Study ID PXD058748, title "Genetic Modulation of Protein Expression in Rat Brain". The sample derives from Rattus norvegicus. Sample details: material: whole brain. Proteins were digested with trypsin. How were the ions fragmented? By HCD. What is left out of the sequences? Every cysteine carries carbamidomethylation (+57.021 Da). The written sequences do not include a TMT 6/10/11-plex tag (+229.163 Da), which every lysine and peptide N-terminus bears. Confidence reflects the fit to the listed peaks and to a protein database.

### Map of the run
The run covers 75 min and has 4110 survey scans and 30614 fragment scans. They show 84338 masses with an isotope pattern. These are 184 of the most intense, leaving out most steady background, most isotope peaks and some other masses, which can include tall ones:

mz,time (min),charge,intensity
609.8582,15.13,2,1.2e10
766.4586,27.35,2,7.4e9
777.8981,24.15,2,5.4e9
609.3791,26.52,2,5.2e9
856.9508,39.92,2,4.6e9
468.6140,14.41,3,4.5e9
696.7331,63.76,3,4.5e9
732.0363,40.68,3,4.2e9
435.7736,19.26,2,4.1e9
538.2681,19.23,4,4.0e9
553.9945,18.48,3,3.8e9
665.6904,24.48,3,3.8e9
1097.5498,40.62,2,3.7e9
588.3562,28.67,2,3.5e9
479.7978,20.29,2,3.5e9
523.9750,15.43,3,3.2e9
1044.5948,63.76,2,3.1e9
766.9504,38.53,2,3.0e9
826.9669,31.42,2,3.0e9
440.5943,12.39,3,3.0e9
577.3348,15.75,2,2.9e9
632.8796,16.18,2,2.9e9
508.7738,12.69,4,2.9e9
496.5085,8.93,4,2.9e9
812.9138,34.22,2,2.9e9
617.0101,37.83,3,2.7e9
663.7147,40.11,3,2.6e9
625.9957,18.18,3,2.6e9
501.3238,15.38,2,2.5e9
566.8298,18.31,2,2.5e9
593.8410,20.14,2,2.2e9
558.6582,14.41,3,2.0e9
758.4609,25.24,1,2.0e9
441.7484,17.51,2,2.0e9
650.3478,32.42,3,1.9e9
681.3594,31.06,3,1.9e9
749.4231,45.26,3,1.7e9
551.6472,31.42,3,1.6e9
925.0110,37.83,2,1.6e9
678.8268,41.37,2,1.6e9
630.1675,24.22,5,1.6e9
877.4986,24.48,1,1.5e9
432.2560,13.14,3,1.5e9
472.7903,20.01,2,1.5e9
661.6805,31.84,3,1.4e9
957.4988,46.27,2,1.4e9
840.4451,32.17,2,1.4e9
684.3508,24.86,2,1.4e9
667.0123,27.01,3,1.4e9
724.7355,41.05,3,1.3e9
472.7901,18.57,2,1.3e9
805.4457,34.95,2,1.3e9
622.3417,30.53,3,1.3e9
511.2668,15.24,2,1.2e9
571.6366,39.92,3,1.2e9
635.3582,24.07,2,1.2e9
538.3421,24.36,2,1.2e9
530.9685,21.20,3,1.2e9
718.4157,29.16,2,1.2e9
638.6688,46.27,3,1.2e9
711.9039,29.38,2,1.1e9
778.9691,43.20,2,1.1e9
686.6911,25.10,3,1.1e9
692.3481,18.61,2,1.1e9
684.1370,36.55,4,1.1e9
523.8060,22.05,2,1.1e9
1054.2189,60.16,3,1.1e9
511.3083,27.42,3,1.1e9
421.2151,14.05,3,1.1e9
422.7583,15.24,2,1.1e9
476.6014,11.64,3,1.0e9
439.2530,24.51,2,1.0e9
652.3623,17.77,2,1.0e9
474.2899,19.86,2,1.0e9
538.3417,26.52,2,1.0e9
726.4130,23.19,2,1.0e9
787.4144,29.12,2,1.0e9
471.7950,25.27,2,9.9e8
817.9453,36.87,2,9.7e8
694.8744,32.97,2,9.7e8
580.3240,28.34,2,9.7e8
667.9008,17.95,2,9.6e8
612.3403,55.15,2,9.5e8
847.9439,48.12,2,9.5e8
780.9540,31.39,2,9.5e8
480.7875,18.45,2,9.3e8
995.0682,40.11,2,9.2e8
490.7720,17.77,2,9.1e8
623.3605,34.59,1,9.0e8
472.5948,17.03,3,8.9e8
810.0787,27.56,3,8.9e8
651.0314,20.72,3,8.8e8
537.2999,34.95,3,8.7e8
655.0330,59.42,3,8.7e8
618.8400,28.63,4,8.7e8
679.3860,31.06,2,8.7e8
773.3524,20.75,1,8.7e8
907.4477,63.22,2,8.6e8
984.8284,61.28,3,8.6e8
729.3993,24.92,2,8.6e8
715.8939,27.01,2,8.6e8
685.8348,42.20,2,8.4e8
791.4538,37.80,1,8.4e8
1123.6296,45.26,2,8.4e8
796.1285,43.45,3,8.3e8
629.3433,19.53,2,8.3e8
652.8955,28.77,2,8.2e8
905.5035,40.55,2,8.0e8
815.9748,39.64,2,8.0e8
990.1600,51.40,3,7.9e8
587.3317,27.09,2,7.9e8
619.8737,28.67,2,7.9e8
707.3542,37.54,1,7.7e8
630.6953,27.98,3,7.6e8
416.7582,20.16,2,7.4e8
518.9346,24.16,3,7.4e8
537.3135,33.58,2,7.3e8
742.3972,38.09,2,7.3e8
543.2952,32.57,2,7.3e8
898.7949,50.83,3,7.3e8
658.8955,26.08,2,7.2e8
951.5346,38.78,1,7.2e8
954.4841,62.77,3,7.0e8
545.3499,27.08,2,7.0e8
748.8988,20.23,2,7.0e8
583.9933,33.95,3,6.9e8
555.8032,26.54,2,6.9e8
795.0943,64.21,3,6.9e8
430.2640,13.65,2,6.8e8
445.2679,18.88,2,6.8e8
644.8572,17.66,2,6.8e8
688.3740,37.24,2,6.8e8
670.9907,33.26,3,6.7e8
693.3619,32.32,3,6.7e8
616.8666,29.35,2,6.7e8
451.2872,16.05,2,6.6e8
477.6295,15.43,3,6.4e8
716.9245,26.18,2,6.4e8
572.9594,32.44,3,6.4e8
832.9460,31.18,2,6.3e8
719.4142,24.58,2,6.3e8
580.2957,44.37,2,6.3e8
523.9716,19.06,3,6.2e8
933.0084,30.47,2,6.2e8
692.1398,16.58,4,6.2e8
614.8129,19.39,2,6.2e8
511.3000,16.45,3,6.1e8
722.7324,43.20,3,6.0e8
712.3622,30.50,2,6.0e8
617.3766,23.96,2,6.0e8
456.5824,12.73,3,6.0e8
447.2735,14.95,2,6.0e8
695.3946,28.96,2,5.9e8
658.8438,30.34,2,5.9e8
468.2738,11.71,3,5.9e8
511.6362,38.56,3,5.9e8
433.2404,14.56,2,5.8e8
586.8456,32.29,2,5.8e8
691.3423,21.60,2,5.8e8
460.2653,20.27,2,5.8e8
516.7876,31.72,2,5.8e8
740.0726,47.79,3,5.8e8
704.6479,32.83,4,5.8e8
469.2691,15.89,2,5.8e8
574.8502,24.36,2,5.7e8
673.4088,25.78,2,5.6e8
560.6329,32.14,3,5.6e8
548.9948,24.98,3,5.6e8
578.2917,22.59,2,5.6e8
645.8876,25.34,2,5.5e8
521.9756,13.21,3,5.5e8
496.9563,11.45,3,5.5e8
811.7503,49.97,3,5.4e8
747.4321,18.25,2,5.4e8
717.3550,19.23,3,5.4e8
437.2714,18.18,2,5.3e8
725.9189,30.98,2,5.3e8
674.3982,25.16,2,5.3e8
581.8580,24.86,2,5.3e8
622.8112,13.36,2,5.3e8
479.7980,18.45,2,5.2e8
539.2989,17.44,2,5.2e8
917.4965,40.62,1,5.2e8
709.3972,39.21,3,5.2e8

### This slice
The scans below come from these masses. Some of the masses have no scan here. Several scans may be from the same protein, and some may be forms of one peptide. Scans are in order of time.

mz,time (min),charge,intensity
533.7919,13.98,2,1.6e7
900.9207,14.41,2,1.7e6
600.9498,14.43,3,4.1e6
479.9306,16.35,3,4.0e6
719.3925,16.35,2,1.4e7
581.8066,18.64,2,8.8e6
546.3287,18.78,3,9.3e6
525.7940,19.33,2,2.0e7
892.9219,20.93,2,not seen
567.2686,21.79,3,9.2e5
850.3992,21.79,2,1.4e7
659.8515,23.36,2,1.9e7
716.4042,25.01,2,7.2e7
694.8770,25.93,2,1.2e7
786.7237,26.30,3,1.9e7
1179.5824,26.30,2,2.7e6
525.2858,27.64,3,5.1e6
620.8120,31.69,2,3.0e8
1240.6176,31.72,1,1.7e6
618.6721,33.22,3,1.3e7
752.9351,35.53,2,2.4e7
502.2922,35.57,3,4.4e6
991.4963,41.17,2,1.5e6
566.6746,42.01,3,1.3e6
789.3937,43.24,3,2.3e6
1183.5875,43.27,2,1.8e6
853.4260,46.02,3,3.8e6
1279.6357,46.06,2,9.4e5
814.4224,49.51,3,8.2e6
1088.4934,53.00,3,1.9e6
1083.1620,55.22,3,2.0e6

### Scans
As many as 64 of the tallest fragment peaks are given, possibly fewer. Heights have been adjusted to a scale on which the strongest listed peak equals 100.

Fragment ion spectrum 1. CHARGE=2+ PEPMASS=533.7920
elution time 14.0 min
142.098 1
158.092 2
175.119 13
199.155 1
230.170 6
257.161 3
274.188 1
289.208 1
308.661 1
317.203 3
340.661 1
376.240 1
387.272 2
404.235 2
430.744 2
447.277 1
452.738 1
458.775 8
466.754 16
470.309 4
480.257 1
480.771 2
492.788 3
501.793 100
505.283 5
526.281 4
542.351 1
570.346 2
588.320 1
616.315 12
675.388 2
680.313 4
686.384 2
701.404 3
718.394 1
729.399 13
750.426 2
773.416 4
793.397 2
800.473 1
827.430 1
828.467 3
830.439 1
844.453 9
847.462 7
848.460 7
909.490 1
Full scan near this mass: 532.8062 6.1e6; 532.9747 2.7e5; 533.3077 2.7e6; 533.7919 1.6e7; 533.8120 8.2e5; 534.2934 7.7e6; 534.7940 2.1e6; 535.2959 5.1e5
Potential peptides:
1) SSEM[+15.9949]LVR 0.90
Fragment assignments: 158.092: y1-NH3 | 175.119: y1 | 230.170: cleaved tag | 257.161: y2-NH3 | 274.188: y2 | 289.208: a1 | 317.203: b1 | 376.240: a2 | 387.272: y3 | 404.235: b2 | 470.309: y4-CH4SO | 501.793: p-CH4SO++ | 505.283: a3 | 616.315: b4-CH4SO | 680.313: b4 | 686.384: y6-CH4SO | 729.399: b5-CH4SO | 793.397: b5 | 828.467: b6-CH4SO

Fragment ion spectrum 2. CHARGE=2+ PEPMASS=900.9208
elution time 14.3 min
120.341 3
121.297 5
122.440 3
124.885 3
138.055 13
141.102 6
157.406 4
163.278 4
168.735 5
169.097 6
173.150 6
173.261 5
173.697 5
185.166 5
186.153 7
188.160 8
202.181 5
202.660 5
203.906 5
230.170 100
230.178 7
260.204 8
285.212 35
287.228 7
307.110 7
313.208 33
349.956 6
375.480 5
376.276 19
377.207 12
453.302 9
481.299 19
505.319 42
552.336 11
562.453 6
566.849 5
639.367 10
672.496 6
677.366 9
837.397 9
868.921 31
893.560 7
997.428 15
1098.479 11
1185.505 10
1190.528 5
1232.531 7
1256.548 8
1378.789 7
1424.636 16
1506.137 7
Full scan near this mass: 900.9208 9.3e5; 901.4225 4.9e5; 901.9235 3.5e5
Potential peptides:
1) M[+15.9949]PAASTCCGDEK 0.99
Fragment assignments: 230.170: cleaved tag | 376.276: y1 | 377.207: b1 | 481.299: b3-CH4SO | 505.319: y2 | 552.336: b4-CH4SO | 639.367: b5-CH4SO | 677.366: y4 | 837.397: y5 | 868.921: p-CH4SO++ | 997.428: y6 | 1098.479: y7 | 1185.505: y8 | 1232.531: b10-CH4SO | 1256.548: y9 | 1424.636: y11

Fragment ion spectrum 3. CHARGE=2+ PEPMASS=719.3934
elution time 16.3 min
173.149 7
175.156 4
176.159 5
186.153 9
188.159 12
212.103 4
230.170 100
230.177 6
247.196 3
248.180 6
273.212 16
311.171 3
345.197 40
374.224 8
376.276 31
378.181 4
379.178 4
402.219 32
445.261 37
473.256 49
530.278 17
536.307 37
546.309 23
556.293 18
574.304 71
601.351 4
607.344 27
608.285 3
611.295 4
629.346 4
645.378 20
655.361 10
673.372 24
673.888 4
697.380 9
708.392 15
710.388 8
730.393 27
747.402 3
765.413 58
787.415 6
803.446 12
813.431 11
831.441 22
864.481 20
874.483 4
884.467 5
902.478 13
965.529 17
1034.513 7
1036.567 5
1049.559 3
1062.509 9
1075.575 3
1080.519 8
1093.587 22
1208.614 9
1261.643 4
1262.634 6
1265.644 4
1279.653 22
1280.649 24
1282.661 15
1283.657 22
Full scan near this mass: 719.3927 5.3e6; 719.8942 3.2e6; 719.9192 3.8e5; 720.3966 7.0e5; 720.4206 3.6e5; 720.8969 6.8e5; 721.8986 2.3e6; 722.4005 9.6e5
Potential peptides:
1) DGATVGTACK 0.99
Fragment assignments: 230.170: cleaved tag | 345.197: b1 | 374.224: a2 | 376.276: y1 | 402.219: b2 | 445.261: a3 | 473.256: b3 | 536.307: y2 | 546.309: a4 | 556.293: b4-H2O | 574.304: b4 | 607.344: y3 | 645.378: a5 | 655.361: b5-H2O | 673.372: b5 | 708.392: y4 | 710.388: p-H2O++ | 730.393: b6 | 747.402: y5-H2O | 765.413: y5 | 803.446: a7 | 813.431: b7-H2O | 831.441: b7 | 864.481: y6 | 874.483: a8 | 884.467: b8-H2O | 902.478: b8 | 965.529: y7 | 1034.513: a9 | 1036.567: y8 | 1062.509: b9 | 1075.575: y9-H2O | 1093.587: y9

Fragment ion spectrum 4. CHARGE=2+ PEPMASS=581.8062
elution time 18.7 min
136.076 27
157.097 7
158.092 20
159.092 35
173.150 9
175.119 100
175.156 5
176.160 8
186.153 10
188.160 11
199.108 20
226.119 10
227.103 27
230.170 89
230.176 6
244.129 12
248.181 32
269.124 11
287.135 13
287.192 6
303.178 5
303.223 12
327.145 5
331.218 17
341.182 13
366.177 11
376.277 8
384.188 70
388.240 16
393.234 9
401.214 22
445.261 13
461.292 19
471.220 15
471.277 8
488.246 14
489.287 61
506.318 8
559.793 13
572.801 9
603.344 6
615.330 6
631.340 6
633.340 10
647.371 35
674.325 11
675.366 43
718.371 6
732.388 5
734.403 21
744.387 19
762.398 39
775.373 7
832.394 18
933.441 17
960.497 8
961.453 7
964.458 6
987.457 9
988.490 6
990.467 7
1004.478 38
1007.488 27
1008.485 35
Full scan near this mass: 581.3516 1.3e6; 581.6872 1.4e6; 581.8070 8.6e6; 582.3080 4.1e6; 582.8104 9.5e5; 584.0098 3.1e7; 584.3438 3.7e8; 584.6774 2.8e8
Potential peptides:
1) TGTWSPER 0.99
Fragment assignments: 158.092: y1-NH3 | 159.092: imm(W) | 175.119: y1 | 199.108: internal PE-CO | 227.103: internal PE | 230.170: cleaved tag | 287.135: y2-NH3 | 303.223: a1 | 331.218: b1 | 384.188: y3-NH3 | 388.240: b2 | 401.214: y3 | 461.292: a3 | 471.220: y4-NH3 | 471.277: b3-H2O | 488.246: y4 | 489.287: b3 | 572.801: p-H2O++ | 647.371: a4 | 674.325: y5 | 675.366: b4 | 734.403: a5 | 744.387: b5-H2O | 762.398: b5 | 775.373: y6 | 832.394: y7 | 960.497: a7 | 988.490: b7

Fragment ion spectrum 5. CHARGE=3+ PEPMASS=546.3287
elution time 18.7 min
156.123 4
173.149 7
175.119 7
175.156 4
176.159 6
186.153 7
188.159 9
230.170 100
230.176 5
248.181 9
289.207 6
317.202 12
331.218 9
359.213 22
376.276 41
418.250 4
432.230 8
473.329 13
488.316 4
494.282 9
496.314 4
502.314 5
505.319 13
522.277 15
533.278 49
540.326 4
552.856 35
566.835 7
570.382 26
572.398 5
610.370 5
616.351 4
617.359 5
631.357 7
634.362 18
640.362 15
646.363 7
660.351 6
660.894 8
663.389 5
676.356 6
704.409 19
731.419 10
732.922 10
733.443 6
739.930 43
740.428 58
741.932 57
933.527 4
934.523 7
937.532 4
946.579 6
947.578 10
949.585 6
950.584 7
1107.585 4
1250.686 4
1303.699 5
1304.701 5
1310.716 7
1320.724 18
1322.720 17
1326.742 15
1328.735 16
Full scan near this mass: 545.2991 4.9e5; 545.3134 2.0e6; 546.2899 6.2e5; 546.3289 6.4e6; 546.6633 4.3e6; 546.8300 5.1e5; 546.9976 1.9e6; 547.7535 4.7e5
Potential peptides:
1) STDLKEEK 0.99
Fragment assignments: 230.170: cleaved tag | 289.207: a1 | 317.202: b1 | 376.276: y1 | 418.250: b2 | 496.314: y4++ | 502.314: b5++ | 505.319: y2 | 533.278: b3 | 540.326: p-H2O+++ | 552.856: y5++ | 566.835: b6++ | 610.370: y6++ | 616.351: y3-H2O | 631.357: b7++ | 634.362: y3 | 646.363: b4 | 660.894: y7++

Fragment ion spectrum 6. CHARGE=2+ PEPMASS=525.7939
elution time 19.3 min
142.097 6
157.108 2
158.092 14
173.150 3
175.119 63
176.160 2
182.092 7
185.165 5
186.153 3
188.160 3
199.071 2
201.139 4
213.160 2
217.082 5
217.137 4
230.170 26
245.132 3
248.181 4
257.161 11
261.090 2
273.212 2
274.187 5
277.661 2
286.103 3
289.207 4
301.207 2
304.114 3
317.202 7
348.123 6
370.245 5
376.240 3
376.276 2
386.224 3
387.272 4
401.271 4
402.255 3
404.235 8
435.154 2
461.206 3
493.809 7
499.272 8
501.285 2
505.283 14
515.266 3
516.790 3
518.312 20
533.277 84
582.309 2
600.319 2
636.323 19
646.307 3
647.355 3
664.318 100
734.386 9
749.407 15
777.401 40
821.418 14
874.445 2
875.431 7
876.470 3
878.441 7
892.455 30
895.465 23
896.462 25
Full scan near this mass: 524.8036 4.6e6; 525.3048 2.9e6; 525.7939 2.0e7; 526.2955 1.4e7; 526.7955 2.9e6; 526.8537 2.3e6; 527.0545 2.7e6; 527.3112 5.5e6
Against scan 1, this peptide measures about 16.00 Da lighter. Recurring here: that scan's b1, b2, y1, y2 and y3. Moved by the same mass: that scan's b4 to 664.318, b5 to 777.401.
Potential peptides:
1) SSEMLVR 0.99
Fragment assignments: 157.108: y1-H2O | 158.092: y1-NH3 | 175.119: y1 | 185.165: internal LV-CO | 199.071: internal SE-H2O | 213.160: internal LV | 217.082: internal SE | 217.137: internal ML-CO | 230.170: cleaved tag | 245.132: internal ML | 257.161: y2-NH3 | 261.090: internal EM | 274.187: y2 | 289.207: a1 | 317.202: b1 | 348.123: internal SEM | 370.245: y3-NH3 | 376.240: a2 | 386.224: b2-H2O | 387.272: y3 | 404.235: b2 | 461.206: internal SEML | 501.285: y4-NH3 | 505.283: a3 | 515.266: b3-H2O | 516.790: p-H2O++ | 518.312: y4 | 533.277: b3 | 636.323: a4 | 646.307: b4-H2O | 647.355: y5 | 664.318: b4 | 734.386: y6 | 749.407: a5 | 777.401: b5 | 876.470: b6

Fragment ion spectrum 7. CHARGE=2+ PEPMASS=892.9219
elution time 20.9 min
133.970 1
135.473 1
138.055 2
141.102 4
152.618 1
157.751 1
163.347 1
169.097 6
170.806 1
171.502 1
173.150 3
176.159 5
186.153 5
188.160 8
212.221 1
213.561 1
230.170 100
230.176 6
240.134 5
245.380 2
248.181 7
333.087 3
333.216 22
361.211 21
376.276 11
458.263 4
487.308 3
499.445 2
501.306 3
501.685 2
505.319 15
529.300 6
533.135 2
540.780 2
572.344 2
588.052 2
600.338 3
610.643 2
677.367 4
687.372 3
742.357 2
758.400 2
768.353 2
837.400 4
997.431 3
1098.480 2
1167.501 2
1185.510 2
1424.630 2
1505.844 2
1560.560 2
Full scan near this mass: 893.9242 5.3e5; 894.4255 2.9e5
Compared with scan 2, the neutral mass is about 16.00 Da lighter. The peaks in common include scan 2's y1, y2, y4, y5, y6, y7, y8 and y11. Shifted by that mass: scan 2's b1 to 361.211.
Potential peptides:
1) MPAASTCCGDEK 0.99
Fragment assignments: 230.170: cleaved tag | 240.134: internal PAA | 333.087: internal CGD | 333.216: a1 | 361.211: b1 | 376.276: y1 | 458.263: b2 | 487.308: y2-H2O | 501.306: a3 | 505.319: y2 | 529.300: b3 | 572.344: a4 | 600.338: b4 | 677.367: y4 | 687.372: b5 | 837.400: y5 | 997.431: y6 | 1098.480: y7 | 1167.501: y8-H2O | 1185.510: y8 | 1424.630: y11

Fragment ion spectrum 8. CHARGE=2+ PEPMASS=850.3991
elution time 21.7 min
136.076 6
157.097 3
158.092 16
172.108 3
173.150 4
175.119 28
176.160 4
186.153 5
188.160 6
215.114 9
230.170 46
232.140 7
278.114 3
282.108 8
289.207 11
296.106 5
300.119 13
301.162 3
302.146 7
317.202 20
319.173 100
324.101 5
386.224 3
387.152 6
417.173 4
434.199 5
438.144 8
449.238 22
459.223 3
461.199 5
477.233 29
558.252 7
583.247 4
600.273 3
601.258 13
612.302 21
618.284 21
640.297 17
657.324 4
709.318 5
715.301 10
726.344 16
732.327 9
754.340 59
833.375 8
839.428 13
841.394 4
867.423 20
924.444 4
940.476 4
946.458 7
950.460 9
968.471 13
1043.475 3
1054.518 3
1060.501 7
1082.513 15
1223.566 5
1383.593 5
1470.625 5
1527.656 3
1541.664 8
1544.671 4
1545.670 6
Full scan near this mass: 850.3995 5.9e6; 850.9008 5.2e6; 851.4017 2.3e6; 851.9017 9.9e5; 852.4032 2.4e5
Potential peptides:
1) SCYNLTNPSDSGR 0.99
Fragment assignments: 136.076: imm(Y) | 158.092: y1-NH3 | 175.119: y1 | 215.114: y2-NH3 | 230.170: cleaved tag | 232.140: y2 | 278.114: internal YN | 282.108: internal PSD-H2O | 289.207: a1 | 296.106: internal CY-CO | 300.119: internal PSD | 301.162: y3-H2O | 302.146: y3-NH3 | 317.202: b1 | 319.173: y3 | 324.101: internal CY | 387.152: internal PSDS | 417.173: y4-NH3 | 434.199: y4 | 438.144: internal CYN | 449.238: a2 | 459.223: b2-H2O | 477.233: b2 | 600.273: y6-H2O | 601.258: y6-NH3 | 612.302: a3 | 618.284: y6 | 640.297: b3 | 715.301: y7-NH3 | 726.344: a4 | 732.327: y7 | 754.340: b4 | 833.375: y8 | 839.428: a5 | 841.394: p-H2O++ | 867.423: b5 | 940.476: a6 | 946.458: y9 | 950.460: b6-H2O | 968.471: b6 | 1043.475: y10-NH3 | 1054.518: a7 | 1060.501: y10 | 1082.513: b7 | 1223.566: y11 | 1383.593: y12

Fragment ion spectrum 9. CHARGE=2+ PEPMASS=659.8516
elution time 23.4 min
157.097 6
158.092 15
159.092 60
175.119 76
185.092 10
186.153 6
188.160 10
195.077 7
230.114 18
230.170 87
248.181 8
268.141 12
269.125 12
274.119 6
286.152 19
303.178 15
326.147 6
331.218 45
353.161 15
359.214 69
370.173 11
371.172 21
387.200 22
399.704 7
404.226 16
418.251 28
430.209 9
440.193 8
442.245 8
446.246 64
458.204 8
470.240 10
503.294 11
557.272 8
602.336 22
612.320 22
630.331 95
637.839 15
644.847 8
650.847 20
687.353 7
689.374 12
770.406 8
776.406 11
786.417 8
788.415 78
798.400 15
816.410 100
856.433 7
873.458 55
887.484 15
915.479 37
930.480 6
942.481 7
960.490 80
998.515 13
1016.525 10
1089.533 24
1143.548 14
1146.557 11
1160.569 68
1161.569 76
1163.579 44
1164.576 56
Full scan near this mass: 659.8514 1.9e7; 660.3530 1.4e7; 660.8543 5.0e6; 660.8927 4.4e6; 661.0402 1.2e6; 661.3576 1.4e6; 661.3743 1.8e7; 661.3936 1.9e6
Potential peptides:
1) ESPSWVTQR 0.99
Fragment assignments: 157.097: internal SP-CO | 158.092: y1-NH3 | 159.092: imm(W) | 175.119: y1 | 185.092: internal SP | 230.114: internal TQ | 230.170: cleaved tag | 274.119: internal SW | 286.152: y2-NH3 | 303.178: y2 | 331.218: a1 | 353.161: internal PSW-H2O | 359.214: b1 | 371.172: internal PSW | 387.200: y3-NH3 | 404.226: y3 | 418.251: a2 | 446.246: b2 | 458.204: internal SPSW | 470.240: internal PSWV | 503.294: y4 | 602.336: a4 | 612.320: b4-H2O | 630.331: b4 | 650.847: p-H2O++ | 689.374: y5 | 776.406: y6 | 788.415: a5 | 798.400: b5-H2O | 816.410: b5 | 856.433: y7-NH3 | 873.458: y7 | 887.484: a6 | 915.479: b6 | 942.481: y8-H2O | 960.490: y8 | 998.515: b7-H2O | 1016.525: b7

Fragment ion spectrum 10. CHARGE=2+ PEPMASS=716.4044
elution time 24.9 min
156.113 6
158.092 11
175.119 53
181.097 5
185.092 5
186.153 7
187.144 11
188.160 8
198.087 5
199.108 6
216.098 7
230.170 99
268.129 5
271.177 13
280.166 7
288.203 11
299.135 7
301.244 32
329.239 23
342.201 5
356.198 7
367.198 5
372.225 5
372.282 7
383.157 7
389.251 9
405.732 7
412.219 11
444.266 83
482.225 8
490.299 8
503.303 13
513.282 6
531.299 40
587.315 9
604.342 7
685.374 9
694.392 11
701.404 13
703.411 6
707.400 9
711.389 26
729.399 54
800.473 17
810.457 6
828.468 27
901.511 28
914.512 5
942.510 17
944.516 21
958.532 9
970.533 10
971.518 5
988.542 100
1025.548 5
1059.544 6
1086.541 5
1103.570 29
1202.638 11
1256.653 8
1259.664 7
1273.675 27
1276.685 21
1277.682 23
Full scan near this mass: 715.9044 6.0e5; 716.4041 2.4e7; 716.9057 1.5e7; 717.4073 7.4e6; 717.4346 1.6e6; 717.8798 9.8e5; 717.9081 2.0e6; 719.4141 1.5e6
Potential peptides:
1) VDSPTVNTTLR 0.99
Fragment assignments: 158.092: y1-NH3 | 175.119: y1 | 181.097: internal PT-H2O | 185.092: internal SP | 198.087: internal NT-H2O | 199.108: internal PT | 216.098: internal NT | 230.170: cleaved tag | 271.177: y2-NH3 | 288.203: y2 | 301.244: a1 | 329.239: b1 | 372.225: y3-NH3 | 389.251: y3 | 412.219: internal PTVN | 444.266: b2 | 490.299: y4 | 503.303: a3 | 513.282: b3-H2O | 531.299: b3 | 587.315: y5-NH3 | 604.342: y5 | 701.404: a5 | 703.411: y6 | 707.400: p-H2O++ | 711.389: b5-H2O | 729.399: b5 | 800.473: a6 | 810.457: b6-H2O | 828.468: b6 | 901.511: y8 | 914.512: a7 | 942.510: b7 | 970.533: y9-H2O | 971.518: y9-NH3 | 988.542: y9 | 1025.548: b8-H2O | 1086.541: y10-NH3 | 1103.570: y10

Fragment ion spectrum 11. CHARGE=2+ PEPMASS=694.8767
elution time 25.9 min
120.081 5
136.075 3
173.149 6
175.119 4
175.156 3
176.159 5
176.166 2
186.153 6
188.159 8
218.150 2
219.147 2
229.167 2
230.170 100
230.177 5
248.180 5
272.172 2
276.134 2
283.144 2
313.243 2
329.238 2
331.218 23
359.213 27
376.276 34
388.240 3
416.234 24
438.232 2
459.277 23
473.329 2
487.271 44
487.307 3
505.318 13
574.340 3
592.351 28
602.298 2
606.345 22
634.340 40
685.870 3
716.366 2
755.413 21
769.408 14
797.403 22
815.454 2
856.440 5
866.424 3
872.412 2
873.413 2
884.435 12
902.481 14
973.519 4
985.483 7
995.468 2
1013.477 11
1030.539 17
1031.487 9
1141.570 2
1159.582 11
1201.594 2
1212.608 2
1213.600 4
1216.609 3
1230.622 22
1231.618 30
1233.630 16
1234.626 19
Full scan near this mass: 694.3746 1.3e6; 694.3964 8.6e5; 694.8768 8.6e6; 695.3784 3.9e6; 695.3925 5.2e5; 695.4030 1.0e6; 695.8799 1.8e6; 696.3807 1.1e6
Potential peptides:
1) EGAFYSEK 0.99
Fragment assignments: 120.081: imm(F) | 136.075: imm(Y) | 230.170: cleaved tag | 276.134: internal GAF | 331.218: a1 | 359.213: b1 | 376.276: y1 | 388.240: a2 | 416.234: b2 | 459.277: a3 | 487.271: b3 | 487.307: y2-H2O | 505.318: y2 | 574.340: y3-H2O | 592.351: y3 | 606.345: a4 | 634.340: b4 | 685.870: p-H2O++ | 755.413: y4 | 769.408: a5 | 797.403: b5 | 856.440: a6 | 866.424: b6-H2O | 884.435: b6 | 902.481: y5 | 973.519: y6 | 985.483: a7 | 995.468: b7-H2O | 1013.477: b7 | 1030.539: y7

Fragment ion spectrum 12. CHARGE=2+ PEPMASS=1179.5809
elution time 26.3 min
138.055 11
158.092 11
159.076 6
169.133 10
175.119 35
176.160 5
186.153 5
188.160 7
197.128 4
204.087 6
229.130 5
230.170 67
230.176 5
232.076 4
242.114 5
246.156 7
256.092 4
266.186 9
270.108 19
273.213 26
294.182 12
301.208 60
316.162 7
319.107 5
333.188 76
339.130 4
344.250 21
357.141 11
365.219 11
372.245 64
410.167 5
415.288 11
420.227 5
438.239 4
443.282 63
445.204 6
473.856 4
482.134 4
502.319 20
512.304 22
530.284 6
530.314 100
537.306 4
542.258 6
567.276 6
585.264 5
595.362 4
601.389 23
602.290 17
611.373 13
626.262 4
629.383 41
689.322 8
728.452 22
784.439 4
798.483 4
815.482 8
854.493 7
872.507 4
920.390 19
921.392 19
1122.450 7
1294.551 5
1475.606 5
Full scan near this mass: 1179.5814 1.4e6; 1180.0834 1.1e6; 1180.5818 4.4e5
Potential peptides:
1) AAASVVSGPPVASDCASPGDSAR 0.99
Fragment assignments: 158.092: y1-NH3 | 159.076: internal AS | 169.133: internal PV-CO | 175.119: y1 | 197.128: internal PV | 229.130: y2-NH3 | 230.170: cleaved tag | 232.076: internal CA | 242.114: internal SGP | 246.156: y2 | 270.108: internal PGD | 273.213: a1 | 294.182: internal PPV | 301.208: b1 | 316.162: y3-NH3 | 319.107: internal CAS | 333.188: y3 | 344.250: a2 | 357.141: internal SPGD | 365.219: internal PPVA | 372.245: b2 | 415.288: a3 | 443.282: b3 | 502.319: a4 | 512.304: b4-H2O | 530.314: b4 | 567.276: internal PPVASD | 585.264: y6-NH3 | 601.389: a5 | 602.290: y6 | 611.373: b5-H2O | 629.383: b5 | 689.322: y7 | 728.452: b6 | 815.482: b7 | 854.493: b8-H2O | 872.507: b8 | 920.390: y9 | 921.392: y9 13C | 1122.450: y11

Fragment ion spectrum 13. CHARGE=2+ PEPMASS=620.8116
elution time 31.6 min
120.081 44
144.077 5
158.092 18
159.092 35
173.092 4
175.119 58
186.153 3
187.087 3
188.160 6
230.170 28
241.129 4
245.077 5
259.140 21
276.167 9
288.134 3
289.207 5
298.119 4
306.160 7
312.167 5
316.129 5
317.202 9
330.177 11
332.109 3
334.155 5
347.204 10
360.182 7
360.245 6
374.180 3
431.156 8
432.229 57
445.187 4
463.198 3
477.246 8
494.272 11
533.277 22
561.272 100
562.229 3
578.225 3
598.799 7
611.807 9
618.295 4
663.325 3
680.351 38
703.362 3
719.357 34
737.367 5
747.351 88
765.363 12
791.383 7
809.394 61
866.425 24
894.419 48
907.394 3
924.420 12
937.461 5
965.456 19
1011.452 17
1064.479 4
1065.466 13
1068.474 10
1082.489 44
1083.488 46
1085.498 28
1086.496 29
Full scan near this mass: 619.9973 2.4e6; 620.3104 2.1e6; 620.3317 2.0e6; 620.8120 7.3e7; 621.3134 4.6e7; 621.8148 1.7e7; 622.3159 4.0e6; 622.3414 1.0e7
Potential peptides:
1) SDEWFATR 0.99
Fragment assignments: 120.081: imm(F) | 158.092: y1-NH3 | 159.092: imm(W) | 173.092: internal AT | 175.119: y1 | 230.170: cleaved tag | 245.077: internal DE | 259.140: y2-NH3 | 276.167: y2 | 288.134: internal EW-CO | 289.207: a1 | 298.119: internal EW-H2O | 306.160: internal WF-CO | 316.129: internal EW | 317.202: b1 | 330.177: y3-NH3 | 334.155: internal WF | 347.204: y3 | 431.156: internal DEW | 432.229: b2 | 445.187: internal EWF-H2O | 463.198: internal EWF | 477.246: y4-NH3 | 494.272: y4 | 533.277: a3 | 561.272: b3 | 578.225: internal DEWF | 611.807: p-H2O++ | 663.325: y5-NH3 | 680.351: y5 | 719.357: a4 | 747.351: b4 | 791.383: y6-H2O | 809.394: y6 | 866.425: a5 | 894.419: b5 | 907.394: y7-NH3 | 924.420: y7 | 937.461: a6 | 965.456: b6

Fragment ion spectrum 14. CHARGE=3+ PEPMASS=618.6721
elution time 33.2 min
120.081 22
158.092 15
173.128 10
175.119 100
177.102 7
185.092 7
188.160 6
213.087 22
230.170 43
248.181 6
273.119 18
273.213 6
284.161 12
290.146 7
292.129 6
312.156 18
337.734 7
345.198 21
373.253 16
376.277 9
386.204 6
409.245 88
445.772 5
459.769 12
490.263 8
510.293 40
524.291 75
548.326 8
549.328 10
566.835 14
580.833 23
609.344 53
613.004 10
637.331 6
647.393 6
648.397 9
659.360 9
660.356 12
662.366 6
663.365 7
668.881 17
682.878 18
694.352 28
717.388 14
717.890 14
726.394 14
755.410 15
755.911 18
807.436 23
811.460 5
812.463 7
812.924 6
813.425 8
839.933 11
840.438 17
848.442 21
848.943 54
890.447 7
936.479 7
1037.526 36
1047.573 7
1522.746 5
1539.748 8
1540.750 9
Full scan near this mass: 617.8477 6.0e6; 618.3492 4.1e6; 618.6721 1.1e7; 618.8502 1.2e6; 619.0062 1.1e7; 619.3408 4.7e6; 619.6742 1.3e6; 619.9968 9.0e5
Potential peptides:
1) DKDTEIGFSLDR 0.99
Fragment assignments: 120.081: imm(F) | 158.092: y1-NH3 | 175.119: y1 | 230.170: cleaved tag | 273.119: y2-NH3 | 290.146: y2 | 292.129: internal GFS | 345.198: b1 | 386.204: y3-NH3 | 409.245: b3++ | 459.769: b4++ | 490.263: y4 | 524.291: b5++ | 580.833: b6++ | 609.344: b7++ | 637.331: y5 | 682.878: b8++ | 694.352: y6 | 717.388: b9-H2O++ | 717.890: b9-H2O++ 13C | 726.394: b9++ | 755.410: y11++ | 755.911: y11++ 13C | 807.436: y7 | 936.479: y8 | 1037.526: y9 | 1047.573: b5

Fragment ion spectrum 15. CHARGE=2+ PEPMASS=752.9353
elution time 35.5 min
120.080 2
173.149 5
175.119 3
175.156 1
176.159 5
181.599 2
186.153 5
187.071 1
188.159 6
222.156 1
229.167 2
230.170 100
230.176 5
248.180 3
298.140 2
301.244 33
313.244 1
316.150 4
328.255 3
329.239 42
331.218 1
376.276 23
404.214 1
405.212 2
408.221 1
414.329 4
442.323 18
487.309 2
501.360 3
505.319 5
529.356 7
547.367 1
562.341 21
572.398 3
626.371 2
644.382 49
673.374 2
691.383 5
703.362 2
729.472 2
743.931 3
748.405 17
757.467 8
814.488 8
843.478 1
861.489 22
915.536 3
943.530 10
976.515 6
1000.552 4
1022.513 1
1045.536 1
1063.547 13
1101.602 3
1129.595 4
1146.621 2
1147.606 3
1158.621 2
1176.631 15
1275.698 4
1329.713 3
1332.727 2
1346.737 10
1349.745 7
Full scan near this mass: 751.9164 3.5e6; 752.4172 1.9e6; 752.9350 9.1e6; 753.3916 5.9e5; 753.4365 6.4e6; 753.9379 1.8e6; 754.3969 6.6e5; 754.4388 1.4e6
Potential peptides:
1) VLSDLGEGEK 0.99
Fragment assignments: 187.071: internal GE | 230.170: cleaved tag | 298.140: internal LSD-H2O | 301.244: a1 | 316.150: internal LSD | 329.239: b1 | 376.276: y1 | 414.329: a2 | 442.323: b2 | 487.309: y2-H2O | 501.360: a3 | 505.319: y2 | 529.356: b3 | 562.341: y3 | 626.371: b4-H2O | 644.382: b4 | 673.374: y4-H2O | 691.383: y4 | 729.472: a5 | 743.931: p-H2O++ | 748.405: y5 | 757.467: b5 | 814.488: b6 | 843.478: y6-H2O | 861.489: y6 | 915.536: a7 | 943.530: b7 | 976.515: y7 | 1000.552: b8 | 1045.536: y8-H2O | 1063.547: y8 | 1101.602: a9 | 1129.595: b9 | 1158.621: y9-H2O | 1176.631: y9

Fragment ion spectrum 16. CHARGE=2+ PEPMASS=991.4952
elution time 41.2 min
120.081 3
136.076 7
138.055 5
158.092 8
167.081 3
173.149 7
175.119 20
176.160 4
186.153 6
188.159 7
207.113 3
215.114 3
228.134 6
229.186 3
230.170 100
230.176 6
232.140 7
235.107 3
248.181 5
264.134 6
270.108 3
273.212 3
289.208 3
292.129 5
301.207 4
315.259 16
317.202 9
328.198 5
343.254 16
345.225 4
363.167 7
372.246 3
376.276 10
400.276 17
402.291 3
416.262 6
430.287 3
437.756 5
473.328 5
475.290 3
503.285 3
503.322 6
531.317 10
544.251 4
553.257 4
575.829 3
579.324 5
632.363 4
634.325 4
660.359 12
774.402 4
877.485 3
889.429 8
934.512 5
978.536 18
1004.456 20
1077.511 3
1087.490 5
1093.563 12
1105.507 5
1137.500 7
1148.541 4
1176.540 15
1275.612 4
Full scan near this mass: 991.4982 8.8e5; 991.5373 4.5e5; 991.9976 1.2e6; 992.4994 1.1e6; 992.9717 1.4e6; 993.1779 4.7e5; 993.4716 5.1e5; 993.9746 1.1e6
Potential peptides:
1) LGMENDDTAVQYAIGR 0.99
Fragment assignments: 136.076: imm(Y) | 158.092: y1-NH3 | 175.119: y1 | 207.113: internal YA-CO | 215.114: y2-NH3 | 228.134: internal VQ | 230.170: cleaved tag | 232.140: y2 | 235.107: internal YA | 264.134: internal QY-CO | 292.129: internal QY | 315.259: a1 | 328.198: y3-NH3 | 343.254: b1 | 345.225: y3 | 363.167: internal QYA | 400.276: b2 | 416.262: y4 | 503.322: a3 | 531.317: b3 | 579.324: y5 | 632.363: a4 | 660.359: b4 | 774.402: b5 | 877.485: y8 | 889.429: b6 | 978.536: y9 | 1004.456: b7 | 1077.511: a8 | 1087.490: b8-H2O | 1093.563: y10 | 1105.507: b8 | 1148.541: a9 | 1176.540: b9 | 1275.612: b10

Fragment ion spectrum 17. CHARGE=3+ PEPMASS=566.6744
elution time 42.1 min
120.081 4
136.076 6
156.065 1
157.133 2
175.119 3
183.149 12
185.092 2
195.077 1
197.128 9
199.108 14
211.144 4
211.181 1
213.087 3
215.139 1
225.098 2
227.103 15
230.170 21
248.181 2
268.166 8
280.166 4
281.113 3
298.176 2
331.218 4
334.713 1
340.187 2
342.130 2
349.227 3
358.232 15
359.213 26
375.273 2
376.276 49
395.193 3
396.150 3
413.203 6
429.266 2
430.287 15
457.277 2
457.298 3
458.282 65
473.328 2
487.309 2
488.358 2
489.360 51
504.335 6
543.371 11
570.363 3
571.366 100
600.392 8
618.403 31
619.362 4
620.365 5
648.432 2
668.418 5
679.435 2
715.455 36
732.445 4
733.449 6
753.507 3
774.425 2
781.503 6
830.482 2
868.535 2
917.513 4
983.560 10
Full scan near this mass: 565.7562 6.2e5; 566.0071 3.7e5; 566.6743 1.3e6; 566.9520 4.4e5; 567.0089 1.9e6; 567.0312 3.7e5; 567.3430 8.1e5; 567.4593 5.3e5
Potential peptides:
1) EVIPISDPELK 0.99
Fragment assignments: 183.149: internal IP-CO | 185.092: internal DP-CO | 199.108: internal PE-CO | 211.144: internal IP | 213.087: internal DP | 227.103: internal PE | 230.170: cleaved tag | 280.166: internal PIS-H2O | 298.176: internal PIS | 331.218: a1 | 340.187: internal PEL | 342.130: internal DPE | 349.227: y4-H2O++ | 358.232: y4++ | 359.213: b1 | 376.276: y1 | 413.203: internal PISD | 430.287: a2 | 458.282: b2 | 489.360: y2 | 543.371: a3 | 571.366: b3 | 600.392: y3-H2O | 618.403: y3 | 668.418: b4 | 715.455: y4 | 753.507: a5 | 781.503: b5 | 830.482: y5 | 868.535: b6 | 917.513: y6 | 983.560: b7

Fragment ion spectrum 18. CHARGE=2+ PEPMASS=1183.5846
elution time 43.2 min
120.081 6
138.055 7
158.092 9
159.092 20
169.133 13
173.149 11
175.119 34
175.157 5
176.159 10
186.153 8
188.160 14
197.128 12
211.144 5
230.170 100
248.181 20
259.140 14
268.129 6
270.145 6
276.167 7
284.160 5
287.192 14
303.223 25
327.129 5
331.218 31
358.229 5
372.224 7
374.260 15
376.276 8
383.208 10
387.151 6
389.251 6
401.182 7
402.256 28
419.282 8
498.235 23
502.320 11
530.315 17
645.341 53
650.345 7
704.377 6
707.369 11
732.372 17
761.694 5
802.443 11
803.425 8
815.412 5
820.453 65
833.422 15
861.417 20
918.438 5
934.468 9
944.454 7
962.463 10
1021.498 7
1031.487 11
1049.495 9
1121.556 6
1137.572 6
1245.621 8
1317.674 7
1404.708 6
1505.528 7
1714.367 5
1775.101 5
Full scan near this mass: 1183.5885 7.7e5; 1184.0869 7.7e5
Potential peptides:
1) TAQDSETSPVWDLGSSSLTR 0.99
Fragment assignments: 158.092: y1-NH3 | 159.092: imm(W) | 169.133: internal PV-CO | 175.119: y1 | 197.128: internal PV | 230.170: cleaved tag | 259.140: y2-NH3 | 276.167: y2 | 284.160: internal SPV | 303.223: a1 | 331.218: b1 | 372.224: y3-NH3 | 374.260: a2 | 383.208: internal PVW | 389.251: y3 | 401.182: internal VWD | 402.256: b2 | 498.235: internal PVWD | 502.320: a3 | 530.315: b3 | 645.341: b4 | 650.345: y6 | 704.377: a5 | 707.369: y7 | 732.372: b5 | 802.443: y8-H2O | 803.425: y8-NH3 | 820.453: y8 | 833.422: a6 | 861.417: b6 | 934.468: a7 | 944.454: b7-H2O | 962.463: b7 | 1021.498: a8 | 1031.487: b8-H2O | 1049.495: b8 | 1121.556: y10 | 1245.621: b10 | 1317.674: y12 | 1404.708: y13

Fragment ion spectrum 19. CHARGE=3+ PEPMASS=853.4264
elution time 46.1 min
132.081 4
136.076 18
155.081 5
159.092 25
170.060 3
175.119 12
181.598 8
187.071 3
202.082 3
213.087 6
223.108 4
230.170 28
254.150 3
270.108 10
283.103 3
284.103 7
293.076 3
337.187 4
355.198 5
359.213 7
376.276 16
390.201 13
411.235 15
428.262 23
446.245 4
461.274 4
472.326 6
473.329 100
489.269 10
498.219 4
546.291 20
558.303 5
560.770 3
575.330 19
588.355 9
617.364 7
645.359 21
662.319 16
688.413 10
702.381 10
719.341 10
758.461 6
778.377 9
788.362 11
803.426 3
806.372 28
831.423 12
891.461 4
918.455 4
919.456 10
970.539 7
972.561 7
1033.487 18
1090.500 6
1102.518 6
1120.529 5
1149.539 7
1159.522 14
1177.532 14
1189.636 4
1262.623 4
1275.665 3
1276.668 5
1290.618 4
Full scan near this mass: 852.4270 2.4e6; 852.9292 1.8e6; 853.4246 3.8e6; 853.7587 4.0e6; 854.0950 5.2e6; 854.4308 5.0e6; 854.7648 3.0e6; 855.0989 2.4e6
Potential peptides:
1) ESTDGSINSYSSEGNLIFPGVR 0.99
Fragment assignments: 136.076: imm(Y) | 175.119: y1 | 230.170: cleaved tag | 254.150: internal PGV | 359.213: b1 | 411.235: y4-NH3 | 428.262: y4 | 446.245: b2 | 558.303: y5-NH3 | 575.330: y5 | 662.319: b4 | 688.413: y6 | 719.341: b5 | 778.377: a6 | 788.362: b6-H2O | 806.372: b6 | 891.461: a7 | 919.456: b7 | 972.561: y9 | 1102.518: b9-H2O | 1120.529: b9 | 1275.665: y12 | 1276.668: y12 13C

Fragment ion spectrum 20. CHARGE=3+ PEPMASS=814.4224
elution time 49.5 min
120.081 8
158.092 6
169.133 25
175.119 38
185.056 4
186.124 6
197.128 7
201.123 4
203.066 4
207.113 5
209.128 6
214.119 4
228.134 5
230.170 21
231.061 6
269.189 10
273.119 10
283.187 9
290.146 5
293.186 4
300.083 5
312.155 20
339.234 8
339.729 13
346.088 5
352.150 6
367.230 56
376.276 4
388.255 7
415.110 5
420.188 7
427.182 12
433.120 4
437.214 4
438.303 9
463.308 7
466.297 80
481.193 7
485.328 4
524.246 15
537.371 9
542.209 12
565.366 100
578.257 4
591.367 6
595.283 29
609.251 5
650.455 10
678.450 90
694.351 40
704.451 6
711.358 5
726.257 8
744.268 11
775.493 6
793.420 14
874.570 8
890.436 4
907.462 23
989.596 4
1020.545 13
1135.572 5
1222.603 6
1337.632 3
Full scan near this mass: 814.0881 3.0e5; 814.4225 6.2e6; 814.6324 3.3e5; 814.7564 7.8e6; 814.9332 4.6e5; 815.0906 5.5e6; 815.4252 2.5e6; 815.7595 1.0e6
Potential peptides:
1) HVVLPVDDDSDLNVVASFDR 0.99
Fragment assignments: 120.081: imm(F) | 158.092: y1-NH3 | 169.133: internal PV-CO | 175.119: y1 | 185.056: internal DS-H2O | 186.124: internal NV-CO | 197.128: internal PV | 203.066: internal DS | 214.119: internal NV | 228.134: internal LN | 230.170: cleaved tag | 231.061: internal DD | 273.119: y2-NH3 | 283.187: b3++ | 290.146: y2 | 312.155: internal PVD | 339.234: a1 | 339.729: b4++ | 346.088: internal DDD | 367.230: b1 | 388.255: b5++ | 420.188: y3-NH3 | 427.182: internal PVDD | 433.120: internal DDDS | 437.214: y3 | 438.303: a2 | 466.297: b2 | 524.246: y4 | 537.371: a3 | 542.209: internal PVDDD | 565.366: b3 | 578.257: y5-NH3 | 595.283: y5 | 650.455: a4 | 678.450: b4 | 694.351: y6 | 711.358: b11++ | 793.420: y7 | 874.570: b6 | 890.436: y8-NH3 | 907.462: y8 | 989.596: b7 | 1020.545: y9 | 1135.572: y10 | 1222.603: y11 | 1337.632: y12

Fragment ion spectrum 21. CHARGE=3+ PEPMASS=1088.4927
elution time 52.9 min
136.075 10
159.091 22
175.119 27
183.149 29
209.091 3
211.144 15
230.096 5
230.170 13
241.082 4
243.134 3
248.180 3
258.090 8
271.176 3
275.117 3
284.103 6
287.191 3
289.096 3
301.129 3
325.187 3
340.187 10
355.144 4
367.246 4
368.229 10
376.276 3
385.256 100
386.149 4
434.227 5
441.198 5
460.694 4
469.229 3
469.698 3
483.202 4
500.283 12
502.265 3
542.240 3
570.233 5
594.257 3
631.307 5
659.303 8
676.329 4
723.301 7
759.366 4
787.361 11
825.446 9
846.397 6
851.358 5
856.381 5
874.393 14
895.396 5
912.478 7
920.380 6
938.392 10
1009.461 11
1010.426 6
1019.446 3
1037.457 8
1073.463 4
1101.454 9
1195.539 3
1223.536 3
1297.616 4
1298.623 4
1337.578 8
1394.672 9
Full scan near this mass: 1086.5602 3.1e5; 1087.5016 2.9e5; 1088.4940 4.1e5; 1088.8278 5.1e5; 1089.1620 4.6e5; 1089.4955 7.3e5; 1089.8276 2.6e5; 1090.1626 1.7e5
Potential peptides:
1) GM[+15.9949]CEQSYWNPLEEPPCQSPLDDPLR 0.99
Fragment assignments: 136.075: imm(Y) | 159.091: imm(W) | 175.119: y1 | 183.149: internal PL-CO | 211.144: internal PL | 230.096: internal PC-CO | 230.170: cleaved tag | 243.134: internal LE | 258.090: internal PC | 271.176: y2-NH3 | 287.191: b1 | 289.096: internal CQ | 301.129: internal WN | 325.187: internal NPL | 340.187: internal PLE | 355.144: internal PPC | 367.246: y3-H2O | 368.229: y3-NH3 | 385.256: y3 | 386.149: internal PCQ | 434.227: b2 | 441.198: internal PLDD | 469.229: internal PLEE | 483.202: internal PPCQ | 500.283: y4 | 570.233: internal PPCQS | 594.257: b3 | 659.303: b4-CH4SO | 723.301: b4 | 787.361: b5-CH4SO | 825.446: y7 | 851.358: b5 | 874.393: b6-CH4SO | 912.478: y8 | 920.380: b6-H2O | 938.392: b6 | 1037.457: b7-CH4SO | 1073.463: a7 | 1101.454: b7 | 1223.536: b8-CH4SO | 1297.616: y11 | 1298.623: y11 13C | 1337.578: b9-CH4SO | 1394.672: y12

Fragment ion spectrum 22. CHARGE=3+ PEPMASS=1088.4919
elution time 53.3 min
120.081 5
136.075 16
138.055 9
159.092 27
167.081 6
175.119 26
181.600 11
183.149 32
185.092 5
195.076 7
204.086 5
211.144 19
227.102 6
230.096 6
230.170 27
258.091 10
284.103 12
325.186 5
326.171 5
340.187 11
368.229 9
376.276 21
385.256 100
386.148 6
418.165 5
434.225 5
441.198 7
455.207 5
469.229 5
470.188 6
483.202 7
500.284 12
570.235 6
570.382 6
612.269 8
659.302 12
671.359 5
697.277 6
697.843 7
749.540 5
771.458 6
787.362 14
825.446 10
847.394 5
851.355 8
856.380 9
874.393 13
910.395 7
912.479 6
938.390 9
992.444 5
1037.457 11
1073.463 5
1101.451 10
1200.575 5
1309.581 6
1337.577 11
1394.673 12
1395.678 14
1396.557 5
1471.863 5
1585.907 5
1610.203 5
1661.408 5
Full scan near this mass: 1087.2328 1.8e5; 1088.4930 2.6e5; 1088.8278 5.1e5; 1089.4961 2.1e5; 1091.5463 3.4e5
The same precursor as scan 21 and at about the same time. Recurring here: scan 21's b6, b7, y1, y3, y4, y7, y8 and y12.
Potential peptides:
1) GM[+15.9949]CEQSYWNPLEEPPCQSPLDDPLR 0.90
Fragment assignments: 136.075: imm(Y) | 159.092: imm(W) | 175.119: y1 | 230.170: cleaved tag | 325.186: internal NPL | 326.171: internal PLD | 340.187: internal PLE | 368.229: y3-NH3 | 385.256: y3 | 386.148: internal PCQ | 434.225: b2 | 441.198: internal PLDD | 469.229: internal PLEE | 483.202: internal PPCQ | 500.284: y4 | 570.235: internal PPCQS | 659.302: b4-CH4SO | 697.843: y12++ | 787.362: b5-CH4SO | 825.446: y7 | 851.355: b5 | 874.393: b6-CH4SO | 910.395: a6 | 912.479: y8 | 938.390: b6 | 1037.457: b7-CH4SO | 1073.463: a7 | 1101.451: b7 | 1200.575: y10 | 1337.577: b9-CH4SO | 1394.673: y12 | 1395.678: y12 13C

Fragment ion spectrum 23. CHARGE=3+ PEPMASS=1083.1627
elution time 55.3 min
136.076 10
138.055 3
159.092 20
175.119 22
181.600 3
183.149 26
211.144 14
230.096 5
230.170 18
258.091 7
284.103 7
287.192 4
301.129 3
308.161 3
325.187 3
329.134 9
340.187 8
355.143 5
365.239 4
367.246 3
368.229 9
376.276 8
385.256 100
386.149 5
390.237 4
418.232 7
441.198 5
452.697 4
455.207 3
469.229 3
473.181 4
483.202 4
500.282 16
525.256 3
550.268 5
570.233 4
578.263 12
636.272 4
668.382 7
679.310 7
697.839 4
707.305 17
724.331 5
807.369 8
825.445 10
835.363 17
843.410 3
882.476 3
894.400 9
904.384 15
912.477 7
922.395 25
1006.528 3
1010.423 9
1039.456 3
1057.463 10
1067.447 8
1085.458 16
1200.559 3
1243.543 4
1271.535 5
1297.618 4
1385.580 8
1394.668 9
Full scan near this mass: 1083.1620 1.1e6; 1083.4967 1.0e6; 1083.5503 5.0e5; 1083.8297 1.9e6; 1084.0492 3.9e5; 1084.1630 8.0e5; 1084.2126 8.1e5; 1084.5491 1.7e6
Relative to scan 22, this peptide measures about 15.99 Da lighter. The peaks in common include that scan's y1, y3, y4, y7, y8, y10, y12 and y12++. Moved by the same mass: scan 22's b2 to 418.232, b5 to 835.363, b6 to 922.395, b7 to 1085.458.
Potential peptides:
1) GMCEQSYWNPLEEPPCQSPLDDPLR 0.99
Fragment assignments: 136.076: imm(Y) | 159.092: imm(W) | 175.119: y1 | 183.149: internal PL-CO | 211.144: internal PL | 230.096: internal PC-CO | 230.170: cleaved tag | 258.091: internal PC | 287.192: b1 | 301.129: internal WN | 308.161: y5++ | 325.187: internal NPL | 340.187: internal PLE | 355.143: internal PPC | 367.246: y3-H2O | 368.229: y3-NH3 | 385.256: y3 | 386.149: internal PCQ | 390.237: a2 | 418.232: b2 | 441.198: internal PLDD | 469.229: internal PLEE | 473.181: internal PCQS | 483.202: internal PPCQ | 500.282: y4 | 550.268: a3 | 570.233: internal PPCQS | 578.263: b3 | 679.310: a4 | 697.839: y12++ | 707.305: b4 | 807.369: a5 | 825.445: y7 | 835.363: b5 | 894.400: a6 | 904.384: b6-H2O | 912.477: y8 | 922.395: b6 | 1057.463: a7 | 1067.447: b7-H2O | 1085.458: b7 | 1200.559: y10 | 1243.543: a8 | 1271.535: b8 | 1297.618: y11 | 1385.580: b9 | 1394.668: y12

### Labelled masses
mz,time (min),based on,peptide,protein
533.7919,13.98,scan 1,SSEM[+15.9949]LVR,Klc2
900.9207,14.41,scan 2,M[+15.9949]PAASTCCGDEK,Sec16a
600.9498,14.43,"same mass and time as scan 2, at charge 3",M[+15.9949]PAASTCCGDEK,Sec16a
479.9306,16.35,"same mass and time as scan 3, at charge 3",DGATVGTACK,Coro7
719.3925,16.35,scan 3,DGATVGTACK,Coro7
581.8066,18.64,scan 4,TGTWSPER,Cacna1a
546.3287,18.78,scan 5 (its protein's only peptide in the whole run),STDLKEEK,Atrx (rests on one peptide)
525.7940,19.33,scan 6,SSEMLVR,Klc2
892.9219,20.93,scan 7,MPAASTCCGDEK,Sec16a
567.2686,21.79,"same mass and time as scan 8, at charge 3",SCYNLTNPSDSGR,Ttc7b
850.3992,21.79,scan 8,SCYNLTNPSDSGR,Ttc7b
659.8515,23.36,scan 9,ESPSWVTQR,Cacna1a
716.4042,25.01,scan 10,VDSPTVNTTLR,Klc2
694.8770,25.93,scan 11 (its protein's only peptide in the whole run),EGAFYSEK,Smpdl3b (rests on one peptide)
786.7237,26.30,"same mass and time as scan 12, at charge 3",AAASVVSGPPVASDCASPGDSAR,Caskin1
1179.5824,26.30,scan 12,AAASVVSGPPVASDCASPGDSAR,Caskin1
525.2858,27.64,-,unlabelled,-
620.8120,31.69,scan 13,SDEWFATR,Glod4
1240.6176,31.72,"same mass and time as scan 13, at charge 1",SDEWFATR,Glod4
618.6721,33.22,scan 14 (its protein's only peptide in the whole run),DKDTEIGFSLDR,Gpr107 (rests on one peptide)
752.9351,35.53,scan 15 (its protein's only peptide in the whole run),VLSDLGEGEK,Pls1 (rests on one peptide)
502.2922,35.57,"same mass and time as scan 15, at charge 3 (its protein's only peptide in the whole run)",VLSDLGEGEK,Pls1 (rests on one peptide)
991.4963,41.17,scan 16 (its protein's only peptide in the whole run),LGMENDDTAVQYAIGR,Cstf1 (rests on one peptide)
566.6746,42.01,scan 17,EVIPISDPELK,Ppp4r3a
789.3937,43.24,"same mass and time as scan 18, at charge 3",TAQDSETSPVWDLGSSSLTR,Sec16a
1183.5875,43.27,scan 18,TAQDSETSPVWDLGSSSLTR,Sec16a
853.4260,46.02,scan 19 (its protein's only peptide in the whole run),ESTDGSINSYSSEGNLIFPGVR,Rims1 (rests on one peptide)
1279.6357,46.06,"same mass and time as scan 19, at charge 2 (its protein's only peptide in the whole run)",ESTDGSINSYSSEGNLIFPGVR,Rims1 (rests on one peptide)
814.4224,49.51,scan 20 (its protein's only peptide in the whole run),HVVLPVDDDSDLNVVASFDR,Rbbp5 (rests on one peptide)
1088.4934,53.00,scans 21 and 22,GM[+15.9949]CEQSYWNPLEEPPCQSPLDDPLR,Ttc7b
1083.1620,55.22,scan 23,GMCEQSYWNPLEEPPCQSPLDDPLR,Ttc7b

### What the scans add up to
- Scans 1, 6 and 10: 2 peptides of Kinesin light chain (Klc2, A0A8I5Y868). These scans cover residues 513-523 and 626-632 of its 692 residues.
- Scans 2, 7 and 18: 2 peptides of Protein transport protein sec16 (Sec16a, A0A8I5ZTA3). These scans cover residues 1689-1700 and 2067-2086 of its 2366 residues.
- Scans 4 and 9: 2 peptides of Voltage-dependent P/Q-type calcium channel subunit alpha (Cacna1a, A0A0G2JXK1). These scans cover residues 2068-2076 and 2084-2091 of its 2458 residues.
- Scans 8, 21, 22 and 23: 2 peptides of Tetratricopeptide repeat protein 7B (Ttc7b, A0A8I6A7F1). These scans cover residues 272-296 and 615-627 of its 914 residues.